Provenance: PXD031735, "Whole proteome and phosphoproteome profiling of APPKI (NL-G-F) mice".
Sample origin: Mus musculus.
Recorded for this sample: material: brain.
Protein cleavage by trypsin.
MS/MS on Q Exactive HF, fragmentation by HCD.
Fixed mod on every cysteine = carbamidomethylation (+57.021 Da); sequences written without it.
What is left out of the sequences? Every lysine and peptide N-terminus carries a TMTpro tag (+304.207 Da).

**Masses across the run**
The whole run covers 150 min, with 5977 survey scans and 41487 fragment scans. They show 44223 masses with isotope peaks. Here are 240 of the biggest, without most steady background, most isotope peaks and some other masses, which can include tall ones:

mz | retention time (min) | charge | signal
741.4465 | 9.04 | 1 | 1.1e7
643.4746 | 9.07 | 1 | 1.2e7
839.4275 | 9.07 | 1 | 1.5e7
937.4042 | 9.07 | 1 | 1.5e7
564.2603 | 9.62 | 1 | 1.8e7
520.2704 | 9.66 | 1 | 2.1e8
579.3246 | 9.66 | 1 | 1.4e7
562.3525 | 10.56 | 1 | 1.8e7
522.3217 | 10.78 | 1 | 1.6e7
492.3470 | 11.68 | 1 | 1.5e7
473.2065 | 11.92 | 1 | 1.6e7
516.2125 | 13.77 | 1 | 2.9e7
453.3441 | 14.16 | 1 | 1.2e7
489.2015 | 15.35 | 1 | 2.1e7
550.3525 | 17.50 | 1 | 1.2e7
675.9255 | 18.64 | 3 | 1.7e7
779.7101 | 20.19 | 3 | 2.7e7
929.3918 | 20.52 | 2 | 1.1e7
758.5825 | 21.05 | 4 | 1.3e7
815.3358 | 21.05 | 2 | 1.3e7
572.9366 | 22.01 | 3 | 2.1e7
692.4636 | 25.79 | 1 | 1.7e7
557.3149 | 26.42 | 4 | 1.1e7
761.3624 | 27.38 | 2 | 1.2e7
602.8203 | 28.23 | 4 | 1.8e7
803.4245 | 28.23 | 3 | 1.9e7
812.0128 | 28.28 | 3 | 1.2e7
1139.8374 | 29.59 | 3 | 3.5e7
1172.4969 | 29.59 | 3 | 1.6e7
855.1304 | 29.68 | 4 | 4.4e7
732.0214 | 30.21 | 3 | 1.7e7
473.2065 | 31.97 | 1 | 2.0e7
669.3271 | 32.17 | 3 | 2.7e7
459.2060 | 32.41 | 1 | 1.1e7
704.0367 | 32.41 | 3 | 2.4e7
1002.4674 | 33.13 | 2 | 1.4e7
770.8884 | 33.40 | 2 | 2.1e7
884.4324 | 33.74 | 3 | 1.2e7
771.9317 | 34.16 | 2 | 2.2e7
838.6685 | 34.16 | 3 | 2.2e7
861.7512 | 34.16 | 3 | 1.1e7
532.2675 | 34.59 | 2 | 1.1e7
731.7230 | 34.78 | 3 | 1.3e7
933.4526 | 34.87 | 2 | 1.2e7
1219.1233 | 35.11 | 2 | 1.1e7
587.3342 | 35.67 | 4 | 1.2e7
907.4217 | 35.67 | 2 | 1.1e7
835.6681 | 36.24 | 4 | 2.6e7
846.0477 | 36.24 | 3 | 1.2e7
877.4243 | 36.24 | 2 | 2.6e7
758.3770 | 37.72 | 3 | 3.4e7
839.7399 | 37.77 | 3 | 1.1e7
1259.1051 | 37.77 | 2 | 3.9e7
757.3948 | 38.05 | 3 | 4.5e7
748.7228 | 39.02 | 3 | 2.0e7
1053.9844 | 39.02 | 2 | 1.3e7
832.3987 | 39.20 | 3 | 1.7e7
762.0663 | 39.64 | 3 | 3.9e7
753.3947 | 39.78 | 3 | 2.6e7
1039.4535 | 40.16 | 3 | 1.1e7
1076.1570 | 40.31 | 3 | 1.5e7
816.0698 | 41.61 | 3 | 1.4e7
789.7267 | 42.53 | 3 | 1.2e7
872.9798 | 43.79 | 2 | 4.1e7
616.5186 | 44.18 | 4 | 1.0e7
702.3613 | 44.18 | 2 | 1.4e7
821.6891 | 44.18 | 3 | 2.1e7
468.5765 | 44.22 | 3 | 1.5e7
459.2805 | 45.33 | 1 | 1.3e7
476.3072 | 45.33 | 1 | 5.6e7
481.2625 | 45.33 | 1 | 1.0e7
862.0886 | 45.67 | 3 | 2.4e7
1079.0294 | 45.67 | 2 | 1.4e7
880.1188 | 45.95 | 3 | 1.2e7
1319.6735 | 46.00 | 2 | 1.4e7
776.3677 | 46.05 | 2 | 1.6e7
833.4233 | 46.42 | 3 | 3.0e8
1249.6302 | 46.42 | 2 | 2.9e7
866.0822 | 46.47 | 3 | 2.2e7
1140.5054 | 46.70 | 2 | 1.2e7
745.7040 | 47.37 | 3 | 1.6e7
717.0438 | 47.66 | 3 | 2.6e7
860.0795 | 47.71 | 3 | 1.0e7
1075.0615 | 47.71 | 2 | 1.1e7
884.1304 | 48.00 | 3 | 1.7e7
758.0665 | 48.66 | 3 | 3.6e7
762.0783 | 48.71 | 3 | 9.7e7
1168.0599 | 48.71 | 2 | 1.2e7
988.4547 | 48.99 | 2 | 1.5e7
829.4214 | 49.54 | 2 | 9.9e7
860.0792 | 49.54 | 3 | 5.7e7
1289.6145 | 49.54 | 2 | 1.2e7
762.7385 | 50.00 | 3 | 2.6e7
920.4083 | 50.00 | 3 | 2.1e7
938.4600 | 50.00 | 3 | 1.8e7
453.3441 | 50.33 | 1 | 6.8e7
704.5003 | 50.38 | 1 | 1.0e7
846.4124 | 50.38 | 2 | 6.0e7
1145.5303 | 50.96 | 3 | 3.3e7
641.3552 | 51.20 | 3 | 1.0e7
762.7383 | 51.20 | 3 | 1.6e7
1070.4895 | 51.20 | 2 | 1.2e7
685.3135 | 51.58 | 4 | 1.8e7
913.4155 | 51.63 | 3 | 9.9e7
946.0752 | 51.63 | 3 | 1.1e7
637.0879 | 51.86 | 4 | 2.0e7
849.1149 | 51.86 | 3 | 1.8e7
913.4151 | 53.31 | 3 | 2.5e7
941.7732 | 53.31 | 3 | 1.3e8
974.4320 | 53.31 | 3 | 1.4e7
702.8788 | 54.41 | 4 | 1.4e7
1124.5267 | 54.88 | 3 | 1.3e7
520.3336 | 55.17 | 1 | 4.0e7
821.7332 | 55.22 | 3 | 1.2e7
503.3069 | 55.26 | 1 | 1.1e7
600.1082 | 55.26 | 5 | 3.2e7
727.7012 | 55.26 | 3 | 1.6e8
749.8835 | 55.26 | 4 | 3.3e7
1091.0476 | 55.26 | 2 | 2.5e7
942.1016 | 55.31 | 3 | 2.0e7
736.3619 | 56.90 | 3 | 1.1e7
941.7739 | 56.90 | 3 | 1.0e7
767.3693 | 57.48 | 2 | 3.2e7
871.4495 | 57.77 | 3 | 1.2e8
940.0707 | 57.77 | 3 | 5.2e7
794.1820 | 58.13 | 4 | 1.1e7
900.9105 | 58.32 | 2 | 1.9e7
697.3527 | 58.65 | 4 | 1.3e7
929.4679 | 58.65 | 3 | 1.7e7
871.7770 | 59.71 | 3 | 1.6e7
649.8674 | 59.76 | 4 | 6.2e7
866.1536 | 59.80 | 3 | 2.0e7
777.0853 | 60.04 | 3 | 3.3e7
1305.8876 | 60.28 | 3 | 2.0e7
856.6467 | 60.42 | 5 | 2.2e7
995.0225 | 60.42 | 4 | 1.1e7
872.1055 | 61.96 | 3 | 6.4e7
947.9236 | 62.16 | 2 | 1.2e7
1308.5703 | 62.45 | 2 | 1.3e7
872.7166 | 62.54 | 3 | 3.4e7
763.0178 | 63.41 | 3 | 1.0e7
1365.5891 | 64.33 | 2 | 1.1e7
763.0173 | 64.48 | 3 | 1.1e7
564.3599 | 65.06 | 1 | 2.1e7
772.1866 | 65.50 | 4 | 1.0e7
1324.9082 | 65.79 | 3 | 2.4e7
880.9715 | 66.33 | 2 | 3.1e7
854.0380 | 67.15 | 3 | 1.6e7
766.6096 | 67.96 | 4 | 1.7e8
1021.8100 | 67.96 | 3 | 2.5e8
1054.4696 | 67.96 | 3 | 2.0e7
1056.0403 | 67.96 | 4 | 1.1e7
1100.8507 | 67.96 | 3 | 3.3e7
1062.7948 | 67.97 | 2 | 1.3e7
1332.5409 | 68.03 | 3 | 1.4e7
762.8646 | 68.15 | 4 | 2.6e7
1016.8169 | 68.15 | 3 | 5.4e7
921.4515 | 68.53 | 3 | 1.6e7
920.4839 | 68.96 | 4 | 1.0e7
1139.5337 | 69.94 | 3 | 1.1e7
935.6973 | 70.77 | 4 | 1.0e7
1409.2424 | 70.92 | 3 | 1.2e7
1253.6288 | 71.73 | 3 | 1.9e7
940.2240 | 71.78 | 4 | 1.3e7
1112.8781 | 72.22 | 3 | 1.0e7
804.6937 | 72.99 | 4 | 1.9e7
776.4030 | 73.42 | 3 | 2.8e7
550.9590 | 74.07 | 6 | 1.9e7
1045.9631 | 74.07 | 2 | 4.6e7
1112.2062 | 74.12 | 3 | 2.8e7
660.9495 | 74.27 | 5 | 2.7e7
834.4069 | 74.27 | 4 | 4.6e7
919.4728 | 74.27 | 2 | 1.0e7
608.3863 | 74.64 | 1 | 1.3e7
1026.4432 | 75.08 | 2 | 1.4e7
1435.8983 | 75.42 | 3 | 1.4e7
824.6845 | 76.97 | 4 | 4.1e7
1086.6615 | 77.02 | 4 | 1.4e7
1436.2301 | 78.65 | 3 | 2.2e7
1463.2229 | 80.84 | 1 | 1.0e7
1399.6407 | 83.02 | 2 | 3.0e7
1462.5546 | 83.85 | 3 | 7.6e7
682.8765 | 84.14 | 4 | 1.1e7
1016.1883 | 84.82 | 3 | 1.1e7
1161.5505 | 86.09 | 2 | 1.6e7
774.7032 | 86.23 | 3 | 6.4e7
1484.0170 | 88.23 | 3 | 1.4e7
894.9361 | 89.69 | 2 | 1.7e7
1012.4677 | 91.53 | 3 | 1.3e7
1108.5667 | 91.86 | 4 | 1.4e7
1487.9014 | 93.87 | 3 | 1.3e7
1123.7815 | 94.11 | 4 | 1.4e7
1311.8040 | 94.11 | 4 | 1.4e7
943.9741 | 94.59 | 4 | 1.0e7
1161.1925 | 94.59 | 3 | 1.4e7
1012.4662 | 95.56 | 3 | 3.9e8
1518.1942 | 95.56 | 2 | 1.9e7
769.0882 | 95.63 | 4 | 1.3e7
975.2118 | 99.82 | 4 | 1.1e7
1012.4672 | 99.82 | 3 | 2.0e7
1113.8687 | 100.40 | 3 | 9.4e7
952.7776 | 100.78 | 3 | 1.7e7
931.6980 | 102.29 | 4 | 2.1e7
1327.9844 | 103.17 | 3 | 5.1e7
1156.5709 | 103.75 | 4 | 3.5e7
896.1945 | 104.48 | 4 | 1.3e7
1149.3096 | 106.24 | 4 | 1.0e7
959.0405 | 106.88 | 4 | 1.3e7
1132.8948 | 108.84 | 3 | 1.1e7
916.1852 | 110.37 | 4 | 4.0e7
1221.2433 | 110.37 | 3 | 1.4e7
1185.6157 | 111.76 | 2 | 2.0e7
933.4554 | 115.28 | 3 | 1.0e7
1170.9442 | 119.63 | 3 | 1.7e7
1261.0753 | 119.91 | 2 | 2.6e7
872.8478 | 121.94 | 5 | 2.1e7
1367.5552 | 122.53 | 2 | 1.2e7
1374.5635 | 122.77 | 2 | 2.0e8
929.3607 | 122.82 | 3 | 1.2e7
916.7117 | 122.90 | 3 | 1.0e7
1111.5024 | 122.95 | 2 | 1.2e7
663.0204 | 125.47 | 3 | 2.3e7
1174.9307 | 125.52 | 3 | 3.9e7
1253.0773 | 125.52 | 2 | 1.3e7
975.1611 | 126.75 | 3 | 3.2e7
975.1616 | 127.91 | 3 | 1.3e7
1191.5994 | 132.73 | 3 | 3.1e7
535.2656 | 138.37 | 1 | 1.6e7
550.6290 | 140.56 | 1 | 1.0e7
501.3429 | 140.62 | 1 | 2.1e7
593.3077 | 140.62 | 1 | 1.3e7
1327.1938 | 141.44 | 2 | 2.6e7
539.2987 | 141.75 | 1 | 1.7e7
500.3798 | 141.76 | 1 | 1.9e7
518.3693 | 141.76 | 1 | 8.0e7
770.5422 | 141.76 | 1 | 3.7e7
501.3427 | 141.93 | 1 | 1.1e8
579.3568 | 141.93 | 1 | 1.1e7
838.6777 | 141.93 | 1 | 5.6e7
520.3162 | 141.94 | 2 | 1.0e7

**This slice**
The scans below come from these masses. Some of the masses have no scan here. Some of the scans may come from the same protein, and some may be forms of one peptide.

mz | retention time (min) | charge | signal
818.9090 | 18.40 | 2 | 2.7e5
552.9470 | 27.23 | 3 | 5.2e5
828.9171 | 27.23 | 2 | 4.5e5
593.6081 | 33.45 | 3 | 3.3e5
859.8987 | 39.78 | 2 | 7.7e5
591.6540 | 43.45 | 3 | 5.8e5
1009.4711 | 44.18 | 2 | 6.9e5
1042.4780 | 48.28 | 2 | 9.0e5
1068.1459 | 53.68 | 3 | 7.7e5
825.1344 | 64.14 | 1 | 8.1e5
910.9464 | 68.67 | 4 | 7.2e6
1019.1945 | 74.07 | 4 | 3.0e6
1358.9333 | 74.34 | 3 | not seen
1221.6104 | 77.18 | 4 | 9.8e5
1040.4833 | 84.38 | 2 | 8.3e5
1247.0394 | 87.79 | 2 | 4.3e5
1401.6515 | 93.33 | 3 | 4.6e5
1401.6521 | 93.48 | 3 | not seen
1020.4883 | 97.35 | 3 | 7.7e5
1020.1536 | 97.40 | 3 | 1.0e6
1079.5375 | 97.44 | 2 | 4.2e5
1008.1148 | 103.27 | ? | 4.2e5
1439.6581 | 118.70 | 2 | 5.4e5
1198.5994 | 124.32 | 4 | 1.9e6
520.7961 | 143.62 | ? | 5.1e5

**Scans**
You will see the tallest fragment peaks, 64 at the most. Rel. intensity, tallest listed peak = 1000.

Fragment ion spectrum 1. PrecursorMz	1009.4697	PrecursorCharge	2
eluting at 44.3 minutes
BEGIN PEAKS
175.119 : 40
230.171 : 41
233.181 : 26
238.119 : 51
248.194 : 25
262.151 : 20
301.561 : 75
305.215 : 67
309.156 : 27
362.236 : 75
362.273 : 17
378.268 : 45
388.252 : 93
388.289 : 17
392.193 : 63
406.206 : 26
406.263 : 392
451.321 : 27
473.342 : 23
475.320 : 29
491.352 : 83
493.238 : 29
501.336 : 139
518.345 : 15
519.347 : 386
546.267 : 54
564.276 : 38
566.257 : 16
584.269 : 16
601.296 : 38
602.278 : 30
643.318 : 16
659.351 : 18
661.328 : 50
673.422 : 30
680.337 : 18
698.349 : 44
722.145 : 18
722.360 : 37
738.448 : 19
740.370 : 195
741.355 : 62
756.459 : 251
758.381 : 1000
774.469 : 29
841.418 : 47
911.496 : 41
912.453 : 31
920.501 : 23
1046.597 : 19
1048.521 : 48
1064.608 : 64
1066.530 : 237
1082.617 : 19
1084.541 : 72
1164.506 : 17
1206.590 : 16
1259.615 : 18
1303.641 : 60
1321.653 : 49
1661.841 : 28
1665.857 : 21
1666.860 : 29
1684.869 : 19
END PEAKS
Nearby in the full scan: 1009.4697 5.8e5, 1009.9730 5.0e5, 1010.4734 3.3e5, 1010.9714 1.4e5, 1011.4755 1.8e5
Fragment annotation:
mz,ion
175.119,y_1
262.151,y_2
406.206,y_4
493.238,y_5
564.276,y_6
661.328,y_7
758.381,y_8
1164.506,y_12
406.263,b_1
519.347,b_2
673.422,b_4
546.267,y_6-18
643.318,y_7-18
740.370,y_8-18
741.355,y_8-17
841.418,y_9-98
912.453,y_10-98
1066.530,y_12-98
501.336,b_2-18
756.459,b_5-98
378.268,a_1
491.352,a_2
305.215,whole tag
What it could be:
- TLPGT[Phospho]PGAT[Phospho]PPASGSSR (prob. 0.99)
Source protein: Dystrophia myotonica WD repeat-containing protein (Dmwd, Q08274)

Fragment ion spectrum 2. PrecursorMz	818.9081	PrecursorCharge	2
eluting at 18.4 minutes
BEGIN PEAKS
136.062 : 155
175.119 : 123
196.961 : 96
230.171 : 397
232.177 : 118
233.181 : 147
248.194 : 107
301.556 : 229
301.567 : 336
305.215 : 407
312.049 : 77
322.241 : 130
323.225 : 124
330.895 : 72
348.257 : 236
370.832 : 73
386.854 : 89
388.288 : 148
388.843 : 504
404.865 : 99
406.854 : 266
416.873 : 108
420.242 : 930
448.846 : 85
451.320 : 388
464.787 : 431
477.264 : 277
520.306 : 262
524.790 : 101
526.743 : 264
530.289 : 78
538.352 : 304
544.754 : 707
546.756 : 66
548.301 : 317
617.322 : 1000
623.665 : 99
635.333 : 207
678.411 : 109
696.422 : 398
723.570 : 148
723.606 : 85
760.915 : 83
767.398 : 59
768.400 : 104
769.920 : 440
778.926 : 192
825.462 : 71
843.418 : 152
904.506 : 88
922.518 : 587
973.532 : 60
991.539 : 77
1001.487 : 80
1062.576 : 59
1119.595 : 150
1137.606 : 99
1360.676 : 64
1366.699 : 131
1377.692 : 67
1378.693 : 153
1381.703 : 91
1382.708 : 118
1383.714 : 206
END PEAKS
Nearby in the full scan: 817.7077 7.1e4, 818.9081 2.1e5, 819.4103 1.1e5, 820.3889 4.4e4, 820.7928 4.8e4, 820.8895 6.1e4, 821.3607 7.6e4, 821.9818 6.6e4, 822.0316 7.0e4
Fragment annotation:
mz,ion
451.320,y_1
538.352,y_2
696.422,y_4
825.462,y_5
922.518,y_6
420.242,b_1
477.264,b_2
548.301,b_3
678.411,y_4-18
904.506,y_6-18
991.539,y_7-98
1062.576,y_8-98
1119.595,y_9-98
530.289,b_3-18
617.322,b_4-98
843.418,b_6-98
1001.487,b_8-98
520.306,a_3
769.920,prec-98(2+)
305.215,whole tag
What it could be:
- DGAS[Phospho]PEGTSK (prob. 0.99)
Source protein: Adhesion G protein-coupled receptor L3 (Adgrl3, Q80TS3)

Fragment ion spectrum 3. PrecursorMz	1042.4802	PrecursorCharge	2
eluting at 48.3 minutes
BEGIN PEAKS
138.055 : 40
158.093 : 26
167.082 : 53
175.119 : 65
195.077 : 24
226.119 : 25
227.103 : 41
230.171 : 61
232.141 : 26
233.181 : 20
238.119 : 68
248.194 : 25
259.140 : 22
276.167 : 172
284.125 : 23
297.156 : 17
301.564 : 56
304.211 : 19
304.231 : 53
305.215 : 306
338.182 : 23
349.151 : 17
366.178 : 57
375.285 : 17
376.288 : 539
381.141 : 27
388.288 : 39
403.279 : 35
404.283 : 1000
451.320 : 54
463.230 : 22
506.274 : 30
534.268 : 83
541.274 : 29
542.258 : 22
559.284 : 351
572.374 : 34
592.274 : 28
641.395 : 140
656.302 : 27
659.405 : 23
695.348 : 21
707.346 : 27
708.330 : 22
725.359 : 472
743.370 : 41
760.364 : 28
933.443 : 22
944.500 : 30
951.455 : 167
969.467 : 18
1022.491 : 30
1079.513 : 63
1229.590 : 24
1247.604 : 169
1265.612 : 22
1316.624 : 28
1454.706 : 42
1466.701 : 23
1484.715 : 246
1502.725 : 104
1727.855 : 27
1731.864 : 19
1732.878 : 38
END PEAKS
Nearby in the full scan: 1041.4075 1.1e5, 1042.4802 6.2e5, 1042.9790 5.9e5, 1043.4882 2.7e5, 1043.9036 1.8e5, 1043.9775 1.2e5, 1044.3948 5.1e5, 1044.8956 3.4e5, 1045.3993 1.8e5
Fragment annotation:
mz,ion
175.119,y_1
276.167,y_2
559.284,y_5
404.283,b_1
572.374,b_3
158.093,y_1-17
259.140,y_2-17
541.274,y_5-18
542.258,y_5-17
725.359,y_7-98
951.455,y_9-98
1022.491,y_10-98
1079.513,y_11-98
1247.604,y_13-98
641.395,b_4-98
376.288,a_1
226.119,internal PAG
227.103,internal PE
284.125,internal PGE
297.156,internal PAGA
305.215,whole tag
What it could be:
- VPAS[Phospho]PAGAPEPS[Phospho]PGETR (prob. 0.99)
Source protein: Transmembrane 217, retrotransposed (Tmem271rt, A0A1Y7VLQ2)

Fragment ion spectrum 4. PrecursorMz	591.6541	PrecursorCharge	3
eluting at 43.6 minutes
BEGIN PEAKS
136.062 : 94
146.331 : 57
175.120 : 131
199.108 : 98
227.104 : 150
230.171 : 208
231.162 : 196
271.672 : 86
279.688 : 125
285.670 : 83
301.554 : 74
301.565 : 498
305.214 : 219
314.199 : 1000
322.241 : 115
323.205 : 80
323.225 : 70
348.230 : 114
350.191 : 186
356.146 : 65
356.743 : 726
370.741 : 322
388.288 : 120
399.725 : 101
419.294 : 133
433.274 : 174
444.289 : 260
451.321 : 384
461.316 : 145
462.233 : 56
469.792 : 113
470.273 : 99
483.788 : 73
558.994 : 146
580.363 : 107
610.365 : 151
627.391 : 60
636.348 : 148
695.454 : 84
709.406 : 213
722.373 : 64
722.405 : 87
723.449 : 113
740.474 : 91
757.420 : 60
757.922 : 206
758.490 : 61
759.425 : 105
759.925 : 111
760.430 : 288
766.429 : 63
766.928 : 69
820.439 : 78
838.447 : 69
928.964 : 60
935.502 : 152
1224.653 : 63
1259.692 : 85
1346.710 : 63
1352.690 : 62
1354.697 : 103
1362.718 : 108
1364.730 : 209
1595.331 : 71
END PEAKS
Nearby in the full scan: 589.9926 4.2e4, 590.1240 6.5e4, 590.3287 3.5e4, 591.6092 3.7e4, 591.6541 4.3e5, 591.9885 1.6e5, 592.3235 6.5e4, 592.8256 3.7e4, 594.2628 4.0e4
Fragment annotation:
mz,ion
451.321,y_1
580.363,y_2
709.406,y_3
461.316,b_1
231.162,b_1(2+)
279.688,b_2(2+)
838.447,b_4
935.502,b_5
627.391,b_3-98
314.199,b_3-98(2+)
740.474,b_4-98
820.439,b_4-18
370.741,b_4-98(2+)
483.788,b_6-98(2+)
1224.653,b_8-98
558.994,prec-98(3+)
356.146,internal PEE
305.214,whole tag
What it could be:
- RPS[Phospho]LPEEEK (prob. 0.99)
Source protein: Adhesion G protein-coupled receptor B1 (Adgrb1, Q3UHD1)

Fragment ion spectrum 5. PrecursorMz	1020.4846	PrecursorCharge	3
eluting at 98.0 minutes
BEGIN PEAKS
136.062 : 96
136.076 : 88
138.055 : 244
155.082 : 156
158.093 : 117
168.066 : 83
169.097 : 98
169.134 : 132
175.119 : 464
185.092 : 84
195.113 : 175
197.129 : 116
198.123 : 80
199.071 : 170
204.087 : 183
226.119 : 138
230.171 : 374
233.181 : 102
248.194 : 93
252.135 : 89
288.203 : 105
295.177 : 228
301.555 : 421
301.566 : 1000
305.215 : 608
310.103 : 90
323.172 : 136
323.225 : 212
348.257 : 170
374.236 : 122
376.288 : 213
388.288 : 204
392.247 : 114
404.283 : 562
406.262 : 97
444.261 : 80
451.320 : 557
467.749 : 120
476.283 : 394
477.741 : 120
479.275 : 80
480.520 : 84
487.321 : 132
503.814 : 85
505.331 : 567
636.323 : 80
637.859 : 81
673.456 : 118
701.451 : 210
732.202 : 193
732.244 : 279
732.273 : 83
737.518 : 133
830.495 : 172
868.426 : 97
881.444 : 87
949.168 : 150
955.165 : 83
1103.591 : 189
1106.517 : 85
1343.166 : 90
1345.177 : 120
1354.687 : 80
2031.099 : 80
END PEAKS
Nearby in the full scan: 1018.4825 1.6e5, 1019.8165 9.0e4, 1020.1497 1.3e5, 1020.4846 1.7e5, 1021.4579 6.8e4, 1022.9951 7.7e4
Fragment annotation:
mz,ion
175.119,y_1
288.203,y_2
476.283,y_4
404.283,b_1
505.331,b_2
701.451,b_4
830.495,b_5
1103.591,b_8
158.093,y_1-17
487.321,b_2-18
376.288,a_1
673.456,a_4
305.215,whole tag
What it could be:
- VTPVEGSEIGSETLSVSS[Phospho]S[Phospho]RDSTLR selected as M+2 (prob. 0.05)
- VTPVEGSEIGS[Phospho]ETLSVSSS[Phospho]RDSTLR selected as M+2 (prob. 0.05)
- VTPVEGSEIGS[Phospho]ETLSVSS[Phospho]SRDSTLR selected as M+2 (prob. 0.05)
- VTPVEGSEIGSETLSVS[Phospho]S[Phospho]SRDSTLR selected as M+2 (prob. 0.05)
Source protein: Phospholipid phosphatase-related protein type 4 (Plppr4, Q7TME0), if the peptide is right

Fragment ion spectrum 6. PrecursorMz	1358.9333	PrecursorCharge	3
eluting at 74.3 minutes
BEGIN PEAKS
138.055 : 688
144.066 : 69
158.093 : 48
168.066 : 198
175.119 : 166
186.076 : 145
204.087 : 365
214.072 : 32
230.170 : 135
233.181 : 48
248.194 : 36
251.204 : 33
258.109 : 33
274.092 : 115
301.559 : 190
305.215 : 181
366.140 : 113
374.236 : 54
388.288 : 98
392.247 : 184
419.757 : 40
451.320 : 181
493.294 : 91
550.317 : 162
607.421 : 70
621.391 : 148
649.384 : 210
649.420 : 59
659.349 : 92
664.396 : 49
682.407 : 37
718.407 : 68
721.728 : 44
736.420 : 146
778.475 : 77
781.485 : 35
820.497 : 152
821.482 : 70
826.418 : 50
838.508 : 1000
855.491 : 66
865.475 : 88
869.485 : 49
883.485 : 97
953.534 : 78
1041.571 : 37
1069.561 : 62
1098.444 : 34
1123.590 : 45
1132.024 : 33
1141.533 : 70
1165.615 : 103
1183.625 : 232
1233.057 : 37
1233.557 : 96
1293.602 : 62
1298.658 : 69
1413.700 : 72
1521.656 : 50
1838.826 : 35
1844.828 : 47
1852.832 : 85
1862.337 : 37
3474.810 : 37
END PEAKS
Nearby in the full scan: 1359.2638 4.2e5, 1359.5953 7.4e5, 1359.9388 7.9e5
Fragment annotation:
mz,ion
175.119,y_1
607.421,y_2
781.485,y_4
838.508,y_5
419.757,y_5(2+)
953.534,y_6
1183.625,y_8
392.247,b_1
493.294,b_2
550.317,b_3
649.384,b_4
736.420,b_5
883.485,b_6
1069.561,b_7
1413.700,b_10
158.093,y_1-17
820.497,y_5-18
821.482,y_5-17
1165.615,y_8-18
826.418,y_12-98(2+)
718.407,b_5-18
865.475,b_6-18
621.391,a_4
855.491,a_6
1041.571,a_7
258.109,internal EQ
664.396,internal GSSK
305.215,whole tag
What it could be:
- STGVSFWTQDS[Phospho]DENEQERQS[Phospho]DTEDGSSKR selected as M+1 (prob. 0.65)
- STGVSFWTQDS[Phospho]DEN[Deamidated]EQERQS[Phospho]DTEDGSSKR (prob. 0.15)
- STGVSFWTQDS[Phospho]DENEQ[Deamidated]ERQS[Phospho]DTEDGSSKR (prob. 0.05)
Source protein: Protein phosphatase 1 regulatory subunit 12A (Ppp1r12a, Q9DBR7)

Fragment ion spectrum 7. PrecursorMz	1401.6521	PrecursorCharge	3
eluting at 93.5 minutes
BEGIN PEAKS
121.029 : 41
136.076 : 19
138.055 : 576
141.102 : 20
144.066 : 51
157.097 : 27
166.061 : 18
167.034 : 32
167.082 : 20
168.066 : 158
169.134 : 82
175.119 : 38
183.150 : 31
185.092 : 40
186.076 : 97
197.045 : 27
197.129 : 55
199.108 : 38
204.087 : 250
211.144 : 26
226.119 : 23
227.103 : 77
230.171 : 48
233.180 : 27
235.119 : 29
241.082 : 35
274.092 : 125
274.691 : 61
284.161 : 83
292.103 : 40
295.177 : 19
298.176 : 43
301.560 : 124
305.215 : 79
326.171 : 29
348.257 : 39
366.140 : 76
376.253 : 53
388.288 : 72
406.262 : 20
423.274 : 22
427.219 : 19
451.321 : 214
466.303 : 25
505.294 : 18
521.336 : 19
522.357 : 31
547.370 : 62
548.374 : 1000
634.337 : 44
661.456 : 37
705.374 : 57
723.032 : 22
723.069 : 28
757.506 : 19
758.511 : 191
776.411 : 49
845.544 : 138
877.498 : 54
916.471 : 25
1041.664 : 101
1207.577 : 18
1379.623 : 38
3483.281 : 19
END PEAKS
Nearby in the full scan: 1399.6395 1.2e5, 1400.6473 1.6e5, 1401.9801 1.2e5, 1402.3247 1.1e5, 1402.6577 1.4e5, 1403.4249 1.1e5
Fragment annotation:
mz,ion
451.321,y_1
548.374,y_2
274.691,y_2(2+)
661.456,y_3
758.511,y_4
845.544,y_5
423.274,y_5(2+)
1041.664,y_7
521.336,y_7(2+)
376.253,b_1
505.294,b_2
634.337,b_3
705.374,b_4
776.411,b_5
1207.577,b_10
1379.623,b_12
916.471,b_7-18
348.257,a_1
157.097,internal PS-28
167.082,internal PS-18
169.134,internal PV-28
183.150,internal PL-28
185.092,internal PS
197.129,internal PV
199.108,internal EP-28
211.144,internal PL
226.119,internal GAP
227.103,internal EP
284.161,internal PVS
298.176,internal SPL
326.171,internal PEV
427.219,internal PEVT
305.215,whole tag
What it could be:
- AEEAASASADGDPSGEEEEPEVTSS[Phospho]DTGAPVSPLPK selected as M+1 (prob. 0.25)
- AEEAASASADGDPSGEEEEPEVTSSDT[Phospho]GAPVSPLPK selected as M+1 (prob. 0.20)
- AEEAASASADGDPSGEEEEPEVTS[Phospho]SDTGAPVSPLPK selected as M+1 (prob. 0.20)
- AEEAASASADGDPSGEEEEPEVT[Phospho]SSDTGAPVSPLPK selected as M+1 (prob. 0.15)
Source protein: Dystrophia myotonica WD repeat-containing protein (Dmwd, Q08274), if the peptide is right

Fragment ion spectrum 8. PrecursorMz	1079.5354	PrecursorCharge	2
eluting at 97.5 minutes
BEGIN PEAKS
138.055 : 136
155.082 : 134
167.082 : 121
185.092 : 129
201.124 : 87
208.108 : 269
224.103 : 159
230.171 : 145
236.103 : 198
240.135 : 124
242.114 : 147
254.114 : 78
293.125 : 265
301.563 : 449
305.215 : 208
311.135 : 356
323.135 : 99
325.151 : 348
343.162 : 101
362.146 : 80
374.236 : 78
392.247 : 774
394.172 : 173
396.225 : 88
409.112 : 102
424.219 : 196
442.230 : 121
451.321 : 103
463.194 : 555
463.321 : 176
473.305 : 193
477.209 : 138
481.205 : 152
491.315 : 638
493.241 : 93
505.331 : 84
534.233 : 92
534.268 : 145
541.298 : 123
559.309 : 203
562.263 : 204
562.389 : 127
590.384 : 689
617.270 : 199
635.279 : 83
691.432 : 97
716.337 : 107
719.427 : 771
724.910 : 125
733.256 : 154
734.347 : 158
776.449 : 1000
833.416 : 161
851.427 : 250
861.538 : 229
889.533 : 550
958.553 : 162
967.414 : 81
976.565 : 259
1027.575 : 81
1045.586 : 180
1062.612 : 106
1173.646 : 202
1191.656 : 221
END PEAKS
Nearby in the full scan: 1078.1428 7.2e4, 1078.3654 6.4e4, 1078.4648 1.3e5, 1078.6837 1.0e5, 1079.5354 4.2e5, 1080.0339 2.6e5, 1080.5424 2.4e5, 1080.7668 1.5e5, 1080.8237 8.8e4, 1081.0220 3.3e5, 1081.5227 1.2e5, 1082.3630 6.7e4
Fragment annotation:
mz,ion
559.309,y_6
967.414,y_10
392.247,b_1
491.315,b_2
590.384,b_3
719.427,b_4
776.449,b_5
889.533,b_6
976.565,b_7
1191.656,b_9
541.298,y_6-18
473.305,b_2-18
958.553,b_7-18
1045.586,b_8-18
1173.646,b_9-18
463.321,a_2
562.389,a_3
691.432,a_4
861.538,a_6
155.082,internal PG
167.082,internal PS-18
185.092,internal PS
201.124,internal IS
224.103,internal PGS-18
242.114,internal PGS
343.162,internal PSGT
409.112,internal PGSS[Phospho]
442.230,internal PSGTV
305.215,whole tag
What it could be:
- SVVEGISSQPGSS[Phospho]PSGTVV (prob. 0.85)
- SVVEGISSQPGS[Phospho]SPSGTVV (prob. 0.10)
Source protein: Dystrophia myotonica WD repeat-containing protein (Dmwd, Q08274)

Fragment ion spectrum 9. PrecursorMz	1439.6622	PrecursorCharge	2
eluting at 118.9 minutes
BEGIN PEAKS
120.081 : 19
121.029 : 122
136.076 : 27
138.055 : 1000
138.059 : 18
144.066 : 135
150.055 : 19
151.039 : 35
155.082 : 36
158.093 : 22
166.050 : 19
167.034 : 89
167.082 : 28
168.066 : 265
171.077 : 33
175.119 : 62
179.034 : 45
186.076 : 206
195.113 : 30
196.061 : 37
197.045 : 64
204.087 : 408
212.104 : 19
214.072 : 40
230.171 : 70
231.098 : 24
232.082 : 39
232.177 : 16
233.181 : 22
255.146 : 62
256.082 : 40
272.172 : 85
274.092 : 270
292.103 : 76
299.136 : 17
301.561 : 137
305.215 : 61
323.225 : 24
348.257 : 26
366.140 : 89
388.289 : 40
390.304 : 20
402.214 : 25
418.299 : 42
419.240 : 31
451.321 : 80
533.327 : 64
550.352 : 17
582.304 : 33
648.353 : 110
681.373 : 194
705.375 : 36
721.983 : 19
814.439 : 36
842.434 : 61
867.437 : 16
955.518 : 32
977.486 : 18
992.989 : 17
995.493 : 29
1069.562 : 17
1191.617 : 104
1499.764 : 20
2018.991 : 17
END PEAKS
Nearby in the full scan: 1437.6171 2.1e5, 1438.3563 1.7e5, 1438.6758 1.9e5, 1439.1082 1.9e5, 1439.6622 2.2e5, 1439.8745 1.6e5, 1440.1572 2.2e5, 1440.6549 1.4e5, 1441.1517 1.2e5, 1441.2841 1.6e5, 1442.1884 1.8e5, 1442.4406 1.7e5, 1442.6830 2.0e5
Fragment annotation:
mz,ion
175.119,y_1
272.172,y_2
419.240,y_3
582.304,y_4
681.373,y_5
867.437,y_7
995.493,y_8
1191.617,y_10
418.299,b_1
533.327,b_2
648.353,b_3
705.375,b_4
842.434,b_5
955.518,b_6
1069.562,b_7
158.093,y_1-17
255.146,y_2-17
402.214,y_3-17
977.486,y_8-18
390.304,a_1
814.439,a_5
120.081,Imm-F
136.076,Imm-Y
305.215,whole tag
What it could be:
- LDDGHLNNS[Phospho]LGS[Phospho]PVQADVYFPR (prob. 0.99)
Source protein: Galectin-related protein (Lgalsl, Q8VED9)

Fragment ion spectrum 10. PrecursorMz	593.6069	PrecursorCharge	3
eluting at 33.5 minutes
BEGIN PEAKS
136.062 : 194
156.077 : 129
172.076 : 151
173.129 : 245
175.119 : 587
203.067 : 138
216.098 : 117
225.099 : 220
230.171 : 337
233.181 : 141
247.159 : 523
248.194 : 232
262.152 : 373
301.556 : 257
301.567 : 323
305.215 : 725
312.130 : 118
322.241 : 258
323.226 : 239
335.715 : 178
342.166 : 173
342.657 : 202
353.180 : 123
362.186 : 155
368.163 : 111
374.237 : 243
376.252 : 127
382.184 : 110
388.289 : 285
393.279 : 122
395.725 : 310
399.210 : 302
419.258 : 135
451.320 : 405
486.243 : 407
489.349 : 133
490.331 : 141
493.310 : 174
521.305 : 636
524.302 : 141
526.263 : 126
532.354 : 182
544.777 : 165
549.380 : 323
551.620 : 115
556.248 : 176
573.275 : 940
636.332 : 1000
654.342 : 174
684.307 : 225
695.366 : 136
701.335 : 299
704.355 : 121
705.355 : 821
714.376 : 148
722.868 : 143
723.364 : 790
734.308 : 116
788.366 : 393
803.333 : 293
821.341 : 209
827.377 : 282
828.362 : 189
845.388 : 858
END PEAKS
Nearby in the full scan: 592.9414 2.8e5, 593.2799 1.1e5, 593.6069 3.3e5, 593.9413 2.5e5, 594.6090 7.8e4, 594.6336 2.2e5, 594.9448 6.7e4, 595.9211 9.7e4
Fragment annotation:
mz,ion
175.119,y_1
262.152,y_2
399.210,y_3
486.243,y_4
573.275,y_5
701.335,y_6
788.366,y_7
845.388,y_8
734.308,b_3
821.341,b_4
382.184,y_3-17
556.248,y_5-17
684.307,y_6-17
342.166,y_6-18(2+)
342.657,y_6-17(2+)
827.377,y_8-18
828.362,y_8-17
521.305,b_2-98
636.332,b_3-98
723.364,b_4-98
803.333,b_4-18
203.067,internal DS
216.098,internal SQ
225.099,internal SH
312.130,internal SSH
305.215,whole tag
What it could be:
- S[Phospho]FDSLGSQSSHSR (prob. 0.99)
Source protein: Rho guanine nucleotide exchange factor 7 (Arhgef7, Q9ES28)

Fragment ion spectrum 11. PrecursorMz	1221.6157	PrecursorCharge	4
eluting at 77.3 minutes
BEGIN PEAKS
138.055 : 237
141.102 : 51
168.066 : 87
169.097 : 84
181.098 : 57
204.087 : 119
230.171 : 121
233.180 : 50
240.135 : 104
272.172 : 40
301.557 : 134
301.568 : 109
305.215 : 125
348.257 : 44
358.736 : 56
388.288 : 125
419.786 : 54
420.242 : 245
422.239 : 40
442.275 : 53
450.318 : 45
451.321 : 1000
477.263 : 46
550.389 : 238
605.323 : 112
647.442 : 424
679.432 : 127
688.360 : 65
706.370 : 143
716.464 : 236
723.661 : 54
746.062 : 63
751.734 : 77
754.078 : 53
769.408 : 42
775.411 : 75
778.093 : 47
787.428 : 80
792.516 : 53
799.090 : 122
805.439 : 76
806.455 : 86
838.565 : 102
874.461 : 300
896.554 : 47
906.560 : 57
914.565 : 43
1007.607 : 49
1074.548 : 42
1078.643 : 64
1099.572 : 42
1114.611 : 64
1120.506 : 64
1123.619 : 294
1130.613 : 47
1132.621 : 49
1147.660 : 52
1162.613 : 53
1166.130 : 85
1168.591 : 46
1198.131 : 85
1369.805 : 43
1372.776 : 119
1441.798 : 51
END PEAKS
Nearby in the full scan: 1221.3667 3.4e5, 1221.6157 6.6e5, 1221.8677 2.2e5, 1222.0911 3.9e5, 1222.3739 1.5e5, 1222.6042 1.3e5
Fragment annotation:
mz,ion
451.321,y_1
550.389,y_2
647.442,y_3
838.565,b_2
419.786,b_2(2+)
806.455,b_10(2+)
751.734,b_16(3+)
1162.613,b_17(2+)
775.411,b_17(3+)
1198.131,b_18(2+)
799.090,b_18(3+)
716.464,y_4-98
358.736,y_4-98(2+)
914.565,y_6-98
240.135,internal AAP
305.215,whole tag
What it could be:
- TKPM[Oxidation]ASVSNAHTSSTQAAPAAVTAPTLSSNQGT[Phospho]PTS[Phospho]PVK selected as M+1 (prob. 0.45)
- TKPM[Oxidation]ASVSNAHTSSTQAAPAAVTAPTLSS[Phospho]NQGTPTS[Phospho]PVK selected as M+1 (prob. 0.10)
- TKPM[Oxidation]ASVSNAHTSSTQAAPAAVTAPTLS[Phospho]SNQGTPTS[Phospho]PVK selected as M+1 (prob. 0.10)
- TKPM[Oxidation]ASVSNAHTSSTQAAPAAVT[Phospho]APTLSSNQGTPTS[Phospho]PVK selected as M+1 (prob. 0.10)
Source protein: Protein phosphatase 1 regulatory subunit 12A (Ppp1r12a, Q9DBR7), if the peptide is right

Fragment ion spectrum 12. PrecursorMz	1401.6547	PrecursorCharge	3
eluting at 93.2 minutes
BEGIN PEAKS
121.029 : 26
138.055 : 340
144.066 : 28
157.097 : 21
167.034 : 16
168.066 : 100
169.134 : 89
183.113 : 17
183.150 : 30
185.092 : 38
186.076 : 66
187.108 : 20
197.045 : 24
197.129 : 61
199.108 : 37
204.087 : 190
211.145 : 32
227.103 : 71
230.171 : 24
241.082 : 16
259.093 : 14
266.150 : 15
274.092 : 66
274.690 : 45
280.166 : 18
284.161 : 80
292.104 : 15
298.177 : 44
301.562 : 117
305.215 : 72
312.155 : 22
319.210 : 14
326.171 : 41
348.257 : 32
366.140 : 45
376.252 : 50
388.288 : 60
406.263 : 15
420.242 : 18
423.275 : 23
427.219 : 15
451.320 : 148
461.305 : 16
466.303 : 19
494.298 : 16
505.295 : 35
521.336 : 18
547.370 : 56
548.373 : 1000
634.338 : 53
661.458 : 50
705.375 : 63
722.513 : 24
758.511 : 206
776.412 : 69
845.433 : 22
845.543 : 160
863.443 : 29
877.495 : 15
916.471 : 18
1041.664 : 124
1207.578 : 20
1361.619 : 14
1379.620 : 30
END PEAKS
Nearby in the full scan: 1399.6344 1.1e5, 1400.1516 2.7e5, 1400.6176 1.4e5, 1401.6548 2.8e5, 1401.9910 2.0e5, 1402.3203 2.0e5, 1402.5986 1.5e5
Fragment annotation:
mz,ion
451.320,y_1
548.373,y_2
274.690,y_2(2+)
661.458,y_3
758.511,y_4
845.543,y_5
423.275,y_5(2+)
1041.664,y_7
521.336,y_7(2+)
376.252,b_1
505.295,b_2
634.338,b_3
705.375,b_4
776.412,b_5
863.443,b_6
1207.578,b_10
1379.620,b_12
845.433,b_6-18
916.471,b_7-18
1361.619,b_12-18
348.257,a_1
157.097,internal PS-28
169.134,internal PV-28
183.150,internal PL-28
185.092,internal PS
187.108,internal VS
197.129,internal PV
199.108,internal EP-28
211.145,internal PL
227.103,internal EP
241.082,internal EE-18
259.093,internal EE
266.150,internal PVS-18
280.166,internal SPL-18
284.161,internal PVS
298.177,internal SPL
326.171,internal PEV
427.219,internal PEVT
494.298,internal PVSPL
305.215,whole tag
What it could be:
- AEEAASASADGDPSGEEEEPEVTSS[Phospho]DTGAPVSPLPK selected as M+1 (prob. 0.25)
- AEEAASASADGDPSGEEEEPEVTS[Phospho]SDTGAPVSPLPK selected as M+1 (prob. 0.20)
- AEEAASASADGDPSGEEEEPEVTSSDT[Phospho]GAPVSPLPK selected as M+1 (prob. 0.20)
- AEEAASASADGDPS[Phospho]GEEEEPEVTSSDTGAPVSPLPK selected as M+1 (prob. 0.15)
Source protein: Dystrophia myotonica WD repeat-containing protein (Dmwd, Q08274), if the peptide is right

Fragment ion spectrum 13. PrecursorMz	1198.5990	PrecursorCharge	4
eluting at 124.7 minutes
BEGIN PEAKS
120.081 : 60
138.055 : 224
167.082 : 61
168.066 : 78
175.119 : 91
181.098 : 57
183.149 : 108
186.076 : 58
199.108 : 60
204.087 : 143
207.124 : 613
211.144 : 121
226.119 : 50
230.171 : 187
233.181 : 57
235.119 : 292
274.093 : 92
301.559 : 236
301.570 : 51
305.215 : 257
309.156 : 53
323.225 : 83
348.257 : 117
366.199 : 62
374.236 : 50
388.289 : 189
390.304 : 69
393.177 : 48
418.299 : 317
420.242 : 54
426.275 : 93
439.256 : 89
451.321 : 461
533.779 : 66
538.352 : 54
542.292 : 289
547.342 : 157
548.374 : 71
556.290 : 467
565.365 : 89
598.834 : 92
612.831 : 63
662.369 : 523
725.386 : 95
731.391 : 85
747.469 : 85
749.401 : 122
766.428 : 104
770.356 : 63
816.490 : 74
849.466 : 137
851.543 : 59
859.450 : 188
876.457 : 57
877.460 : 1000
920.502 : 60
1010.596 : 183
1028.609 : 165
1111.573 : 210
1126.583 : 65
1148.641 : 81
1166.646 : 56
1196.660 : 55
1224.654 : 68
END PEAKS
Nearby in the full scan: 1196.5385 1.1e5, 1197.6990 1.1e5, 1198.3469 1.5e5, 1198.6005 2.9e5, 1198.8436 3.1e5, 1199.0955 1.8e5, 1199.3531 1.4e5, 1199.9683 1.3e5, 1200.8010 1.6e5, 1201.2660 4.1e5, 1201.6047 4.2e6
Fragment annotation:
mz,ion
451.321,y_1
565.365,y_2
1126.583,y_7
418.299,b_1
547.342,b_2
662.369,b_3
749.401,b_4
877.460,b_5
1111.573,b_7
556.290,b_7(2+)
1224.654,b_8
612.831,b_8(2+)
747.469,y_4-98
374.236,y_4-98(2+)
1028.609,y_7-98
731.391,b_4-18
859.450,b_5-18
390.304,a_1
849.466,a_5
1196.660,a_8
183.149,internal IP-28
207.124,internal PH-28
211.144,internal IP
226.119,internal QP
235.119,internal PH
439.256,internal PLID
305.215,whole tag
What it could be:
- IEDSQPHIPLIDDTDLEEDAALKQNSS[Phospho]PPSS[Phospho]LNK selected as M+2 (prob. 0.55)
- IEDSQPHIPLIDDTDLEEDAALKQNS[Phospho]SPPSS[Phospho]LNK selected as M+2 (prob. 0.10)
- IEDSQPHIPLIDDT[Phospho]DLEEDAALKQNSSPPSS[Phospho]LNK selected as M+2 (prob. 0.10)
- IEDSQPHIPLIDDTDLEEDAALKQNSS[Phospho]PPS[Phospho]SLNK selected as M+2 (prob. 0.05)
Source protein: Plasma membrane calcium-transporting ATPase 2 (Atp2b2, Q9R0K7)

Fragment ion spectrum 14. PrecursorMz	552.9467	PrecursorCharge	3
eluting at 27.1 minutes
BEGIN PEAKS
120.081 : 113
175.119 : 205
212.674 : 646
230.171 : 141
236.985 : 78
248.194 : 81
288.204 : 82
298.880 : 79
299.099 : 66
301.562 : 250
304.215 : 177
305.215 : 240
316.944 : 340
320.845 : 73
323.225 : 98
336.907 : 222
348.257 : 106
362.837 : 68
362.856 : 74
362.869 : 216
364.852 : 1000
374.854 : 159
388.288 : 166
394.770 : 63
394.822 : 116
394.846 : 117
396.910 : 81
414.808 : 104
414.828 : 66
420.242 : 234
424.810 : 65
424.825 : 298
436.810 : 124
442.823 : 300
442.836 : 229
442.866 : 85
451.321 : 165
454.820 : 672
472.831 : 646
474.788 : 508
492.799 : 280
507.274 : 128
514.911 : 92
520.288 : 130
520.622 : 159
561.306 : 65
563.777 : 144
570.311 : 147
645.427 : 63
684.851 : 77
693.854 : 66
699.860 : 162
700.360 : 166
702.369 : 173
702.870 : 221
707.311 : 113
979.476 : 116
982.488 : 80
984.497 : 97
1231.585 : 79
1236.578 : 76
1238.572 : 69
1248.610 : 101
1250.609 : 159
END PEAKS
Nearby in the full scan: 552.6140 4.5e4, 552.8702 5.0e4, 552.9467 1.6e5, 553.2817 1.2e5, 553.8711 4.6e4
Fragment annotation:
mz,ion
451.321,y_1
304.215,y_2(2+)
420.242,b_1
507.274,b_2
570.311,y_8-98(2+)
520.288,prec-98(3+)
120.081,Imm-F
305.215,whole tag
520.622,prec-98(3+) M+1
What it could be:
- DSFGS[Phospho]GDRK (prob. 0.90)
Source protein: Phospholipid phosphatase-related protein type 4 (Plppr4, Q7TME0)

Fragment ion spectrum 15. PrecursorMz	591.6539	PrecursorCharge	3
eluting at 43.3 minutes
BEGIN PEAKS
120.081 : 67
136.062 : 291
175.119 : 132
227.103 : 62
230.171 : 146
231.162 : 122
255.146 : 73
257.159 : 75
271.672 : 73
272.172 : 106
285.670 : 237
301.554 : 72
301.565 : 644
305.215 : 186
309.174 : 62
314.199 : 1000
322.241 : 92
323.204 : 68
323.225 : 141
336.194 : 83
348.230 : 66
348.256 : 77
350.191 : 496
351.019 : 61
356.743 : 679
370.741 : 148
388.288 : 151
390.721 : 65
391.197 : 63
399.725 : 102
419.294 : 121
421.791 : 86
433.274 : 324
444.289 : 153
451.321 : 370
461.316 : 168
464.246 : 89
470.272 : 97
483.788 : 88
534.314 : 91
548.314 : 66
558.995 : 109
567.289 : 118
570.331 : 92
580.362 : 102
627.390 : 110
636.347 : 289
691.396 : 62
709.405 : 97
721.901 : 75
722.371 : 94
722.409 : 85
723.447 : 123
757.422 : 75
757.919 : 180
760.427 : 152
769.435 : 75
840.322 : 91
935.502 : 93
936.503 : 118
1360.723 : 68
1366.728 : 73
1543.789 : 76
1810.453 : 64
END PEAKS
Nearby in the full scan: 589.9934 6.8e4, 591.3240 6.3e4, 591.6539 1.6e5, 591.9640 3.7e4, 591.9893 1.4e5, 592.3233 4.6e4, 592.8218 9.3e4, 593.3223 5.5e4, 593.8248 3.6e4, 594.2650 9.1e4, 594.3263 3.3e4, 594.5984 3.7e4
The same precursor as scan 4 and at about the same time. Shared peaks include that scan's b_1, b_1(2+), b_5, y_1, y_2 and y_3.
Fragment annotation:
mz,ion
451.321,y_1
580.362,y_2
709.405,y_3
461.316,b_1
231.162,b_1(2+)
935.502,b_5
691.396,y_3-18
627.390,b_3-98
314.199,b_3-98(2+)
370.741,b_4-98(2+)
483.788,b_6-98(2+)
548.314,b_7-98(2+)
558.995,prec-98(3+)
305.215,whole tag
What it could be:
- RPS[Phospho]LPEEEK (prob. 0.99)
Source protein: Adhesion G protein-coupled receptor B1 (Adgrb1, Q3UHD1)

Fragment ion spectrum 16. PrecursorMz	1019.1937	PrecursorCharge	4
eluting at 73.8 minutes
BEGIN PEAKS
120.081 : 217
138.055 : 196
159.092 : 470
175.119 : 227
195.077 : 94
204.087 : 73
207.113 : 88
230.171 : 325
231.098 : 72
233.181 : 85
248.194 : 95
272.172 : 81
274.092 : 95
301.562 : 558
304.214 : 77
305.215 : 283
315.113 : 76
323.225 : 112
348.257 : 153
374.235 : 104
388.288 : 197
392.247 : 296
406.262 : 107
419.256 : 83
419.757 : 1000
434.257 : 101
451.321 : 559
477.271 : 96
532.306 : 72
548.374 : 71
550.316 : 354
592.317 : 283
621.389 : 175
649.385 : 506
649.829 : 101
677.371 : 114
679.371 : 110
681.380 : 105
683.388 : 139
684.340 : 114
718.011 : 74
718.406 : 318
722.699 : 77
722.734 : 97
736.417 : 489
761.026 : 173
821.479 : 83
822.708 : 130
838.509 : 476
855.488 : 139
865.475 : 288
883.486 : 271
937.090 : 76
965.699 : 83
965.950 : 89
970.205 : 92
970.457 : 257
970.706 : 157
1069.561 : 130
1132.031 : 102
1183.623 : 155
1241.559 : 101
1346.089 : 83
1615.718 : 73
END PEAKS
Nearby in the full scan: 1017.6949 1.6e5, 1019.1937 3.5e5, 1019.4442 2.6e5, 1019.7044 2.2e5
Fragment annotation:
mz,ion
175.119,y_1
304.214,y_2(2+)
838.509,y_5
419.757,y_5(2+)
477.271,y_6(2+)
1183.623,y_8
592.317,y_8(2+)
649.829,y_9(2+)
392.247,b_1
550.316,b_3
649.385,b_4
736.417,b_5
883.486,b_6
1069.561,b_7
821.479,y_5-17
684.340,y_10-98(2+)
532.306,b_3-18
718.406,b_5-18
865.475,b_6-18
621.389,a_4
855.488,a_6
231.098,internal TE
120.081,Imm-F
159.092,Imm-W
305.215,whole tag
What it could be:
- STGVSFWTQDS[Phospho]DENEQERQS[Phospho]DTEDGSSKR (prob. 0.50)
- STGVSFWT[Phospho]QDSDENEQERQS[Phospho]DTEDGSSKR (prob. 0.30)
- STGVSFWT[Phospho]QDS[Phospho]DENEQERQSDTEDGSSKR (prob. 0.10)
Source protein: Protein phosphatase 1 regulatory subunit 12A (Ppp1r12a, Q9DBR7)

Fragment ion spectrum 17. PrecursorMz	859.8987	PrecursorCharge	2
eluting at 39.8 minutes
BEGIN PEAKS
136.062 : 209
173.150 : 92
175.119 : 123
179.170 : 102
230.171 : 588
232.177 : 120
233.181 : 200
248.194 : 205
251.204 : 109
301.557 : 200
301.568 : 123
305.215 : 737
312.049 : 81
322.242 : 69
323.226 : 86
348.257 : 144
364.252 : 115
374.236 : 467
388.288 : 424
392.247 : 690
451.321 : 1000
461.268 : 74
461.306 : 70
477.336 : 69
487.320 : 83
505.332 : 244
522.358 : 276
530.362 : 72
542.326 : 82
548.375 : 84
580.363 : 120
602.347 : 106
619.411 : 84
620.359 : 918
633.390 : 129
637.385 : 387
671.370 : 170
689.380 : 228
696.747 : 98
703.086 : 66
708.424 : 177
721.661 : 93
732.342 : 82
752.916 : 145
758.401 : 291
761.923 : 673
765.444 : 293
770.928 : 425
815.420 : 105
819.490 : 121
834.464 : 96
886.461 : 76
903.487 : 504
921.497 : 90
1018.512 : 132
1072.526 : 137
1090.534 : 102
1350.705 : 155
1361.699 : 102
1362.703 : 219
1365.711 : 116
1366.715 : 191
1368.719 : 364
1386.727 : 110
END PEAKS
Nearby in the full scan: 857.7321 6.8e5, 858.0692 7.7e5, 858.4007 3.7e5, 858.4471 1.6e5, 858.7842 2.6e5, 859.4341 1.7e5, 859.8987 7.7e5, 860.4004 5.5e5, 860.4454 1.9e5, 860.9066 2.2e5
Fragment annotation:
mz,ion
451.321,y_1
580.363,y_2
637.385,y_3
708.424,y_4
765.444,y_5
392.247,b_1
505.332,b_2
620.359,b_3
834.464,y_6-98
487.320,b_2-18
602.347,b_3-18
689.380,b_4-98
364.252,a_1
477.336,a_2
305.215,whole tag
What it could be:
- SLDS[Phospho]S[Phospho]GAGEK (prob. 0.99)
Source protein: Bcl-2-like protein 13 (Bcl2l13, P59017)

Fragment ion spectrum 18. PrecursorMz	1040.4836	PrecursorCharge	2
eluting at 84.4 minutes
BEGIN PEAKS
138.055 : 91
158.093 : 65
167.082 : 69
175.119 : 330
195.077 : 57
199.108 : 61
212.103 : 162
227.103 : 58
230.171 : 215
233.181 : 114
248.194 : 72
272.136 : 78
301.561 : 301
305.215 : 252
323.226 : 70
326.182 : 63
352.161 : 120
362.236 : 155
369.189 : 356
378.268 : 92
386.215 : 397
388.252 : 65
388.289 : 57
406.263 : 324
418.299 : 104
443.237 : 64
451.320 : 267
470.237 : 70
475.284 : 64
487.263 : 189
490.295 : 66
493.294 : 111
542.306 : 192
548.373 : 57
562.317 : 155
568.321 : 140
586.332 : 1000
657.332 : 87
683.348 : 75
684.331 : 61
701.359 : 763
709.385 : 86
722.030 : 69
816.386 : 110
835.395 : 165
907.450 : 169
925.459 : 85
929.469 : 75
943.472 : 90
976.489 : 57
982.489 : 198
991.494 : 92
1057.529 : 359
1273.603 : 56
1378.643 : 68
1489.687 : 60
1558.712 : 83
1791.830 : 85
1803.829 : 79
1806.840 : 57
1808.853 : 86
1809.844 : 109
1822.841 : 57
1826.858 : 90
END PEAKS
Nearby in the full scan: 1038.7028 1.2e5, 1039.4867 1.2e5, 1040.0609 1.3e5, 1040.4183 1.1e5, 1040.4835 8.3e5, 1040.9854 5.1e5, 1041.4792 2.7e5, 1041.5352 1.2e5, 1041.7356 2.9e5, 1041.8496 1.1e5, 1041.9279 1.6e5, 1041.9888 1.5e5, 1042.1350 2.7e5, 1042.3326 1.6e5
Fragment annotation:
mz,ion
175.119,y_1
386.215,y_3
487.263,y_4
586.332,y_5
701.359,y_6
816.386,y_7
929.469,y_8
1057.529,y_9
1273.603,y_11
406.263,b_1
493.294,b_2
158.093,y_1-17
272.136,y_2-17
369.189,y_3-17
470.237,y_4-17
568.321,y_5-18
683.348,y_6-18
684.331,y_6-17
1489.687,y_13-98
475.284,b_2-18
562.317,b_3-98
709.385,b_4-98
925.459,b_6-98
378.268,a_1
991.494,prec-98(2+)
199.108,internal TP
212.103,internal PN
305.215,whole tag
What it could be:
- TSS[Phospho]FTDQLDDVTPNR (prob. 0.95)
Source protein: Golgin subfamily A member 4 (Golga4, Q91VW5)

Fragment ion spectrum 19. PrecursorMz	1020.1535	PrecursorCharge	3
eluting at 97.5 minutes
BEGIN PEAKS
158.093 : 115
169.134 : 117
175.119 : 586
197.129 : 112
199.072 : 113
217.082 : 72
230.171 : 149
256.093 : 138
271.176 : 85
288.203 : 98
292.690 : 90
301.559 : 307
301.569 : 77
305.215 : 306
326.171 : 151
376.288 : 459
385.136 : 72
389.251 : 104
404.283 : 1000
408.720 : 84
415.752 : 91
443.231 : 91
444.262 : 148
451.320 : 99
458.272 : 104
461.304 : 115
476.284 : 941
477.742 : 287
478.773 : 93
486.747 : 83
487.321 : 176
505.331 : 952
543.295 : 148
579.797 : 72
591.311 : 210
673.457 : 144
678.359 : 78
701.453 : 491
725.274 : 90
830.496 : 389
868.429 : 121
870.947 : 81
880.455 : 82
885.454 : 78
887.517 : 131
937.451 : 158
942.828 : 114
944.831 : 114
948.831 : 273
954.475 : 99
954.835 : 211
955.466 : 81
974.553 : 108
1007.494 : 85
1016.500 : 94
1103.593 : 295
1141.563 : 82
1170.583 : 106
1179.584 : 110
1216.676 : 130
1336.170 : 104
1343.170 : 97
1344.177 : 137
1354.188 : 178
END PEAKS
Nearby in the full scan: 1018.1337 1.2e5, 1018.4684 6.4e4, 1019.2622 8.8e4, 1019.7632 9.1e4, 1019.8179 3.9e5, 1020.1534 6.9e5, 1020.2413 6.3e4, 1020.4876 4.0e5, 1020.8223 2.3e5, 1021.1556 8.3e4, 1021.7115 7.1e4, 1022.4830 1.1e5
Fragment annotation:
mz,ion
175.119,y_1
288.203,y_2
389.251,y_3
476.284,y_4
591.311,y_5
404.283,b_1
505.331,b_2
701.453,b_4
830.496,b_5
887.517,b_6
974.553,b_7
1103.593,b_8
1216.676,b_9
158.093,y_1-17
271.176,y_2-17
458.272,y_4-18
408.720,y_7-98(2+)
487.321,b_2-18
376.288,a_1
673.457,a_4
169.134,internal PV-28
197.129,internal PV
199.072,internal SE-18
217.082,internal SE
326.171,internal PVE
305.215,whole tag
What it could be:
- VTPVEGSEIGSETLSVSS[Phospho]S[Phospho]RDSTLR selected as M+1 (prob. 0.20)
- VTPVEGSEIGSETLSVS[Phospho]SS[Phospho]RDSTLR selected as M+1 (prob. 0.10)
- VTPVEGSEIGSETLS[Phospho]VSSS[Phospho]RDSTLR selected as M+1 (prob. 0.10)
- VTPVEGSEIGS[Phospho]ETLSVSSS[Phospho]RDSTLR selected as M+1 (prob. 0.10)
Source protein: Phospholipid phosphatase-related protein type 4 (Plppr4, Q7TME0), if the peptide is right

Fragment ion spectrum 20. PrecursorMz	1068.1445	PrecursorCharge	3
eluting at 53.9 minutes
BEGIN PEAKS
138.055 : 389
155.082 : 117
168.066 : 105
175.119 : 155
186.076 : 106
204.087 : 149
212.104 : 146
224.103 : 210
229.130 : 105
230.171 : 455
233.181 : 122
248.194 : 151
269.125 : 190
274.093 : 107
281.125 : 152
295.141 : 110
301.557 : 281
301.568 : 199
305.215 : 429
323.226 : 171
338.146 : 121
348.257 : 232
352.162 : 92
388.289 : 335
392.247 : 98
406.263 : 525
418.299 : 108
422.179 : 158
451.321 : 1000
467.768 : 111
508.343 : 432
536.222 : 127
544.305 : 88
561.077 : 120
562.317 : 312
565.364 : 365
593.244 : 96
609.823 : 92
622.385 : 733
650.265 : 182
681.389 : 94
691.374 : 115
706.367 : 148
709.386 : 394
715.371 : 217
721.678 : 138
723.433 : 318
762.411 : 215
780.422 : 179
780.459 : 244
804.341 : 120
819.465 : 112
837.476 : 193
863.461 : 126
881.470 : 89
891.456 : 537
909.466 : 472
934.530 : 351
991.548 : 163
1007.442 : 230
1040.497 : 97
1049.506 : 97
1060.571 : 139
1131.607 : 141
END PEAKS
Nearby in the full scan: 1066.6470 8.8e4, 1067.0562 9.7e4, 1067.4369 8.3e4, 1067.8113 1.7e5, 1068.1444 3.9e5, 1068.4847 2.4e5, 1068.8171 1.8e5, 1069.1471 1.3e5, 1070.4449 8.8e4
Fragment annotation:
mz,ion
451.321,y_1
508.343,y_2
565.364,y_3
622.385,y_4
723.433,y_5
780.459,y_6
837.476,y_7
934.530,y_8
467.768,y_8(2+)
991.548,y_9
406.263,b_1
1007.442,b_6
819.465,y_7-18
1060.571,y_10-98
1131.607,y_11-98
609.823,y_12-98(2+)
715.371,y_15-98(2+)
562.317,b_3-98
709.386,b_4-98
780.422,b_5-98
909.466,b_6-98
155.082,internal PG
212.104,internal PGG
269.125,internal PGGG
305.215,whole tag
What it could be:
- TSS[Phospho]FAEPGGGGGGGGGGPGGSAS[Phospho]GPGGTGGGK selected as M+1 (prob. 0.70)
- TS[Phospho]SFAEPGGGGGGGGGGPGGSAS[Phospho]GPGGTGGGK selected as M+1 (prob. 0.25)
Source protein: Glycogen synthase kinase-3 alpha (Gsk3a, Q2NL51)

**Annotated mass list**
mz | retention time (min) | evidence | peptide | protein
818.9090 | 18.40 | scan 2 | DGAS[Phospho]PEGTSK | Adgrl3
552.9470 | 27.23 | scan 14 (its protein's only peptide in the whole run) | DSFGS[Phospho]GDRK | Plppr4 (rests on one peptide)
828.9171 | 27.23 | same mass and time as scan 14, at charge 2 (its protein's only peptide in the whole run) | DSFGS[Phospho]GDRK | Plppr4 (rests on one peptide)
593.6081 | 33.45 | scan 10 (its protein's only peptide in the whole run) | S[Phospho]FDSLGSQSSHSR | Arhgef7 (rests on one peptide)
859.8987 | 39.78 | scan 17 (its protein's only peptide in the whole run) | SLDS[Phospho]S[Phospho]GAGEK | Bcl2l13 (rests on one peptide)
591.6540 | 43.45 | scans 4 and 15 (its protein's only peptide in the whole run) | RPS[Phospho]LPEEEK | Adgrb1 (rests on one peptide)
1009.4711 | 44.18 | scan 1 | TLPGT[Phospho]PGAT[Phospho]PPASGSSR | Dmwd
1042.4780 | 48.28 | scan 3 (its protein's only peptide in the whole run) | VPAS[Phospho]PAGAPEPS[Phospho]PGETR | Tmem271rt (rests on one peptide)
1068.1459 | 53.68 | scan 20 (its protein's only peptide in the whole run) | TSS[Phospho]FAEPGGGGGGGGGGPGGSAS[Phospho]GPGGTGGGK selected as M+1 (site uncertain) | Gsk3a (rests on one peptide)
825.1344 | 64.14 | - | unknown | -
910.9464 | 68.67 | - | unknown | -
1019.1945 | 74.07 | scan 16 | STGVSFWTQDS[Phospho]DENEQERQS[Phospho]DTEDGSSKR (site uncertain) | Ppp1r12a
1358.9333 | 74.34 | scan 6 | STGVSFWTQDS[Phospho]DENEQERQS[Phospho]DTEDGSSKR selected as M+1 (uncertain) | Ppp1r12a
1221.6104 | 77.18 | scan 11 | TKPM[Oxidation]ASVSNAHTSSTQAAPAAVTAPTLSSNQGT[Phospho]PTS[Phospho]PVK selected as M+1 (only a guess) | Ppp1r12a, if the peptide is right
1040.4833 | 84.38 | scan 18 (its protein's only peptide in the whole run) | TSS[Phospho]FTDQLDDVTPNR | Golga4 (rests on one peptide)
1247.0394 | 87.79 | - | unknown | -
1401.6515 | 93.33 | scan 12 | AEEAASASADGDPSGEEEEPEVTSS[Phospho]DTGAPVSPLPK selected as M+1 (only a guess) | Dmwd, if the peptide is right
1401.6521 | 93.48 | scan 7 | AEEAASASADGDPSGEEEEPEVTSS[Phospho]DTGAPVSPLPK selected as M+1 (only a guess) | Dmwd, if the peptide is right
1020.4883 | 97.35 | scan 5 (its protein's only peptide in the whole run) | VTPVEGSEIGSETLSVSS[Phospho]S[Phospho]RDSTLR selected as M+2 (only a guess) | Plppr4, if the peptide is right (rests on one peptide)
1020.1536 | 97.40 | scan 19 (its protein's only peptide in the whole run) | VTPVEGSEIGSETLSVSS[Phospho]S[Phospho]RDSTLR selected as M+1 (only a guess) | Plppr4, if the peptide is right (rests on one peptide)
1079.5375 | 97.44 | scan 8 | SVVEGISSQPGSS[Phospho]PSGTVV (site uncertain) | Dmwd
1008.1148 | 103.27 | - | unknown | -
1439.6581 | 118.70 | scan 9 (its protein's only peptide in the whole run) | LDDGHLNNS[Phospho]LGS[Phospho]PVQADVYFPR | Lgalsl (rests on one peptide)
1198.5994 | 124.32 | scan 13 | IEDSQPHIPLIDDTDLEEDAALKQNSS[Phospho]PPSS[Phospho]LNK selected as M+2 (site uncertain) | Atp2b2
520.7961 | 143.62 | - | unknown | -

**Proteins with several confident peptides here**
- Scans 1 and 8: 2 peptides of Dystrophia myotonica WD repeat-containing protein (Dmwd, Q08274). These scans cover residues 453-469 and 647-665 of its 665 residues. Scans 7 and 12 may belong here too.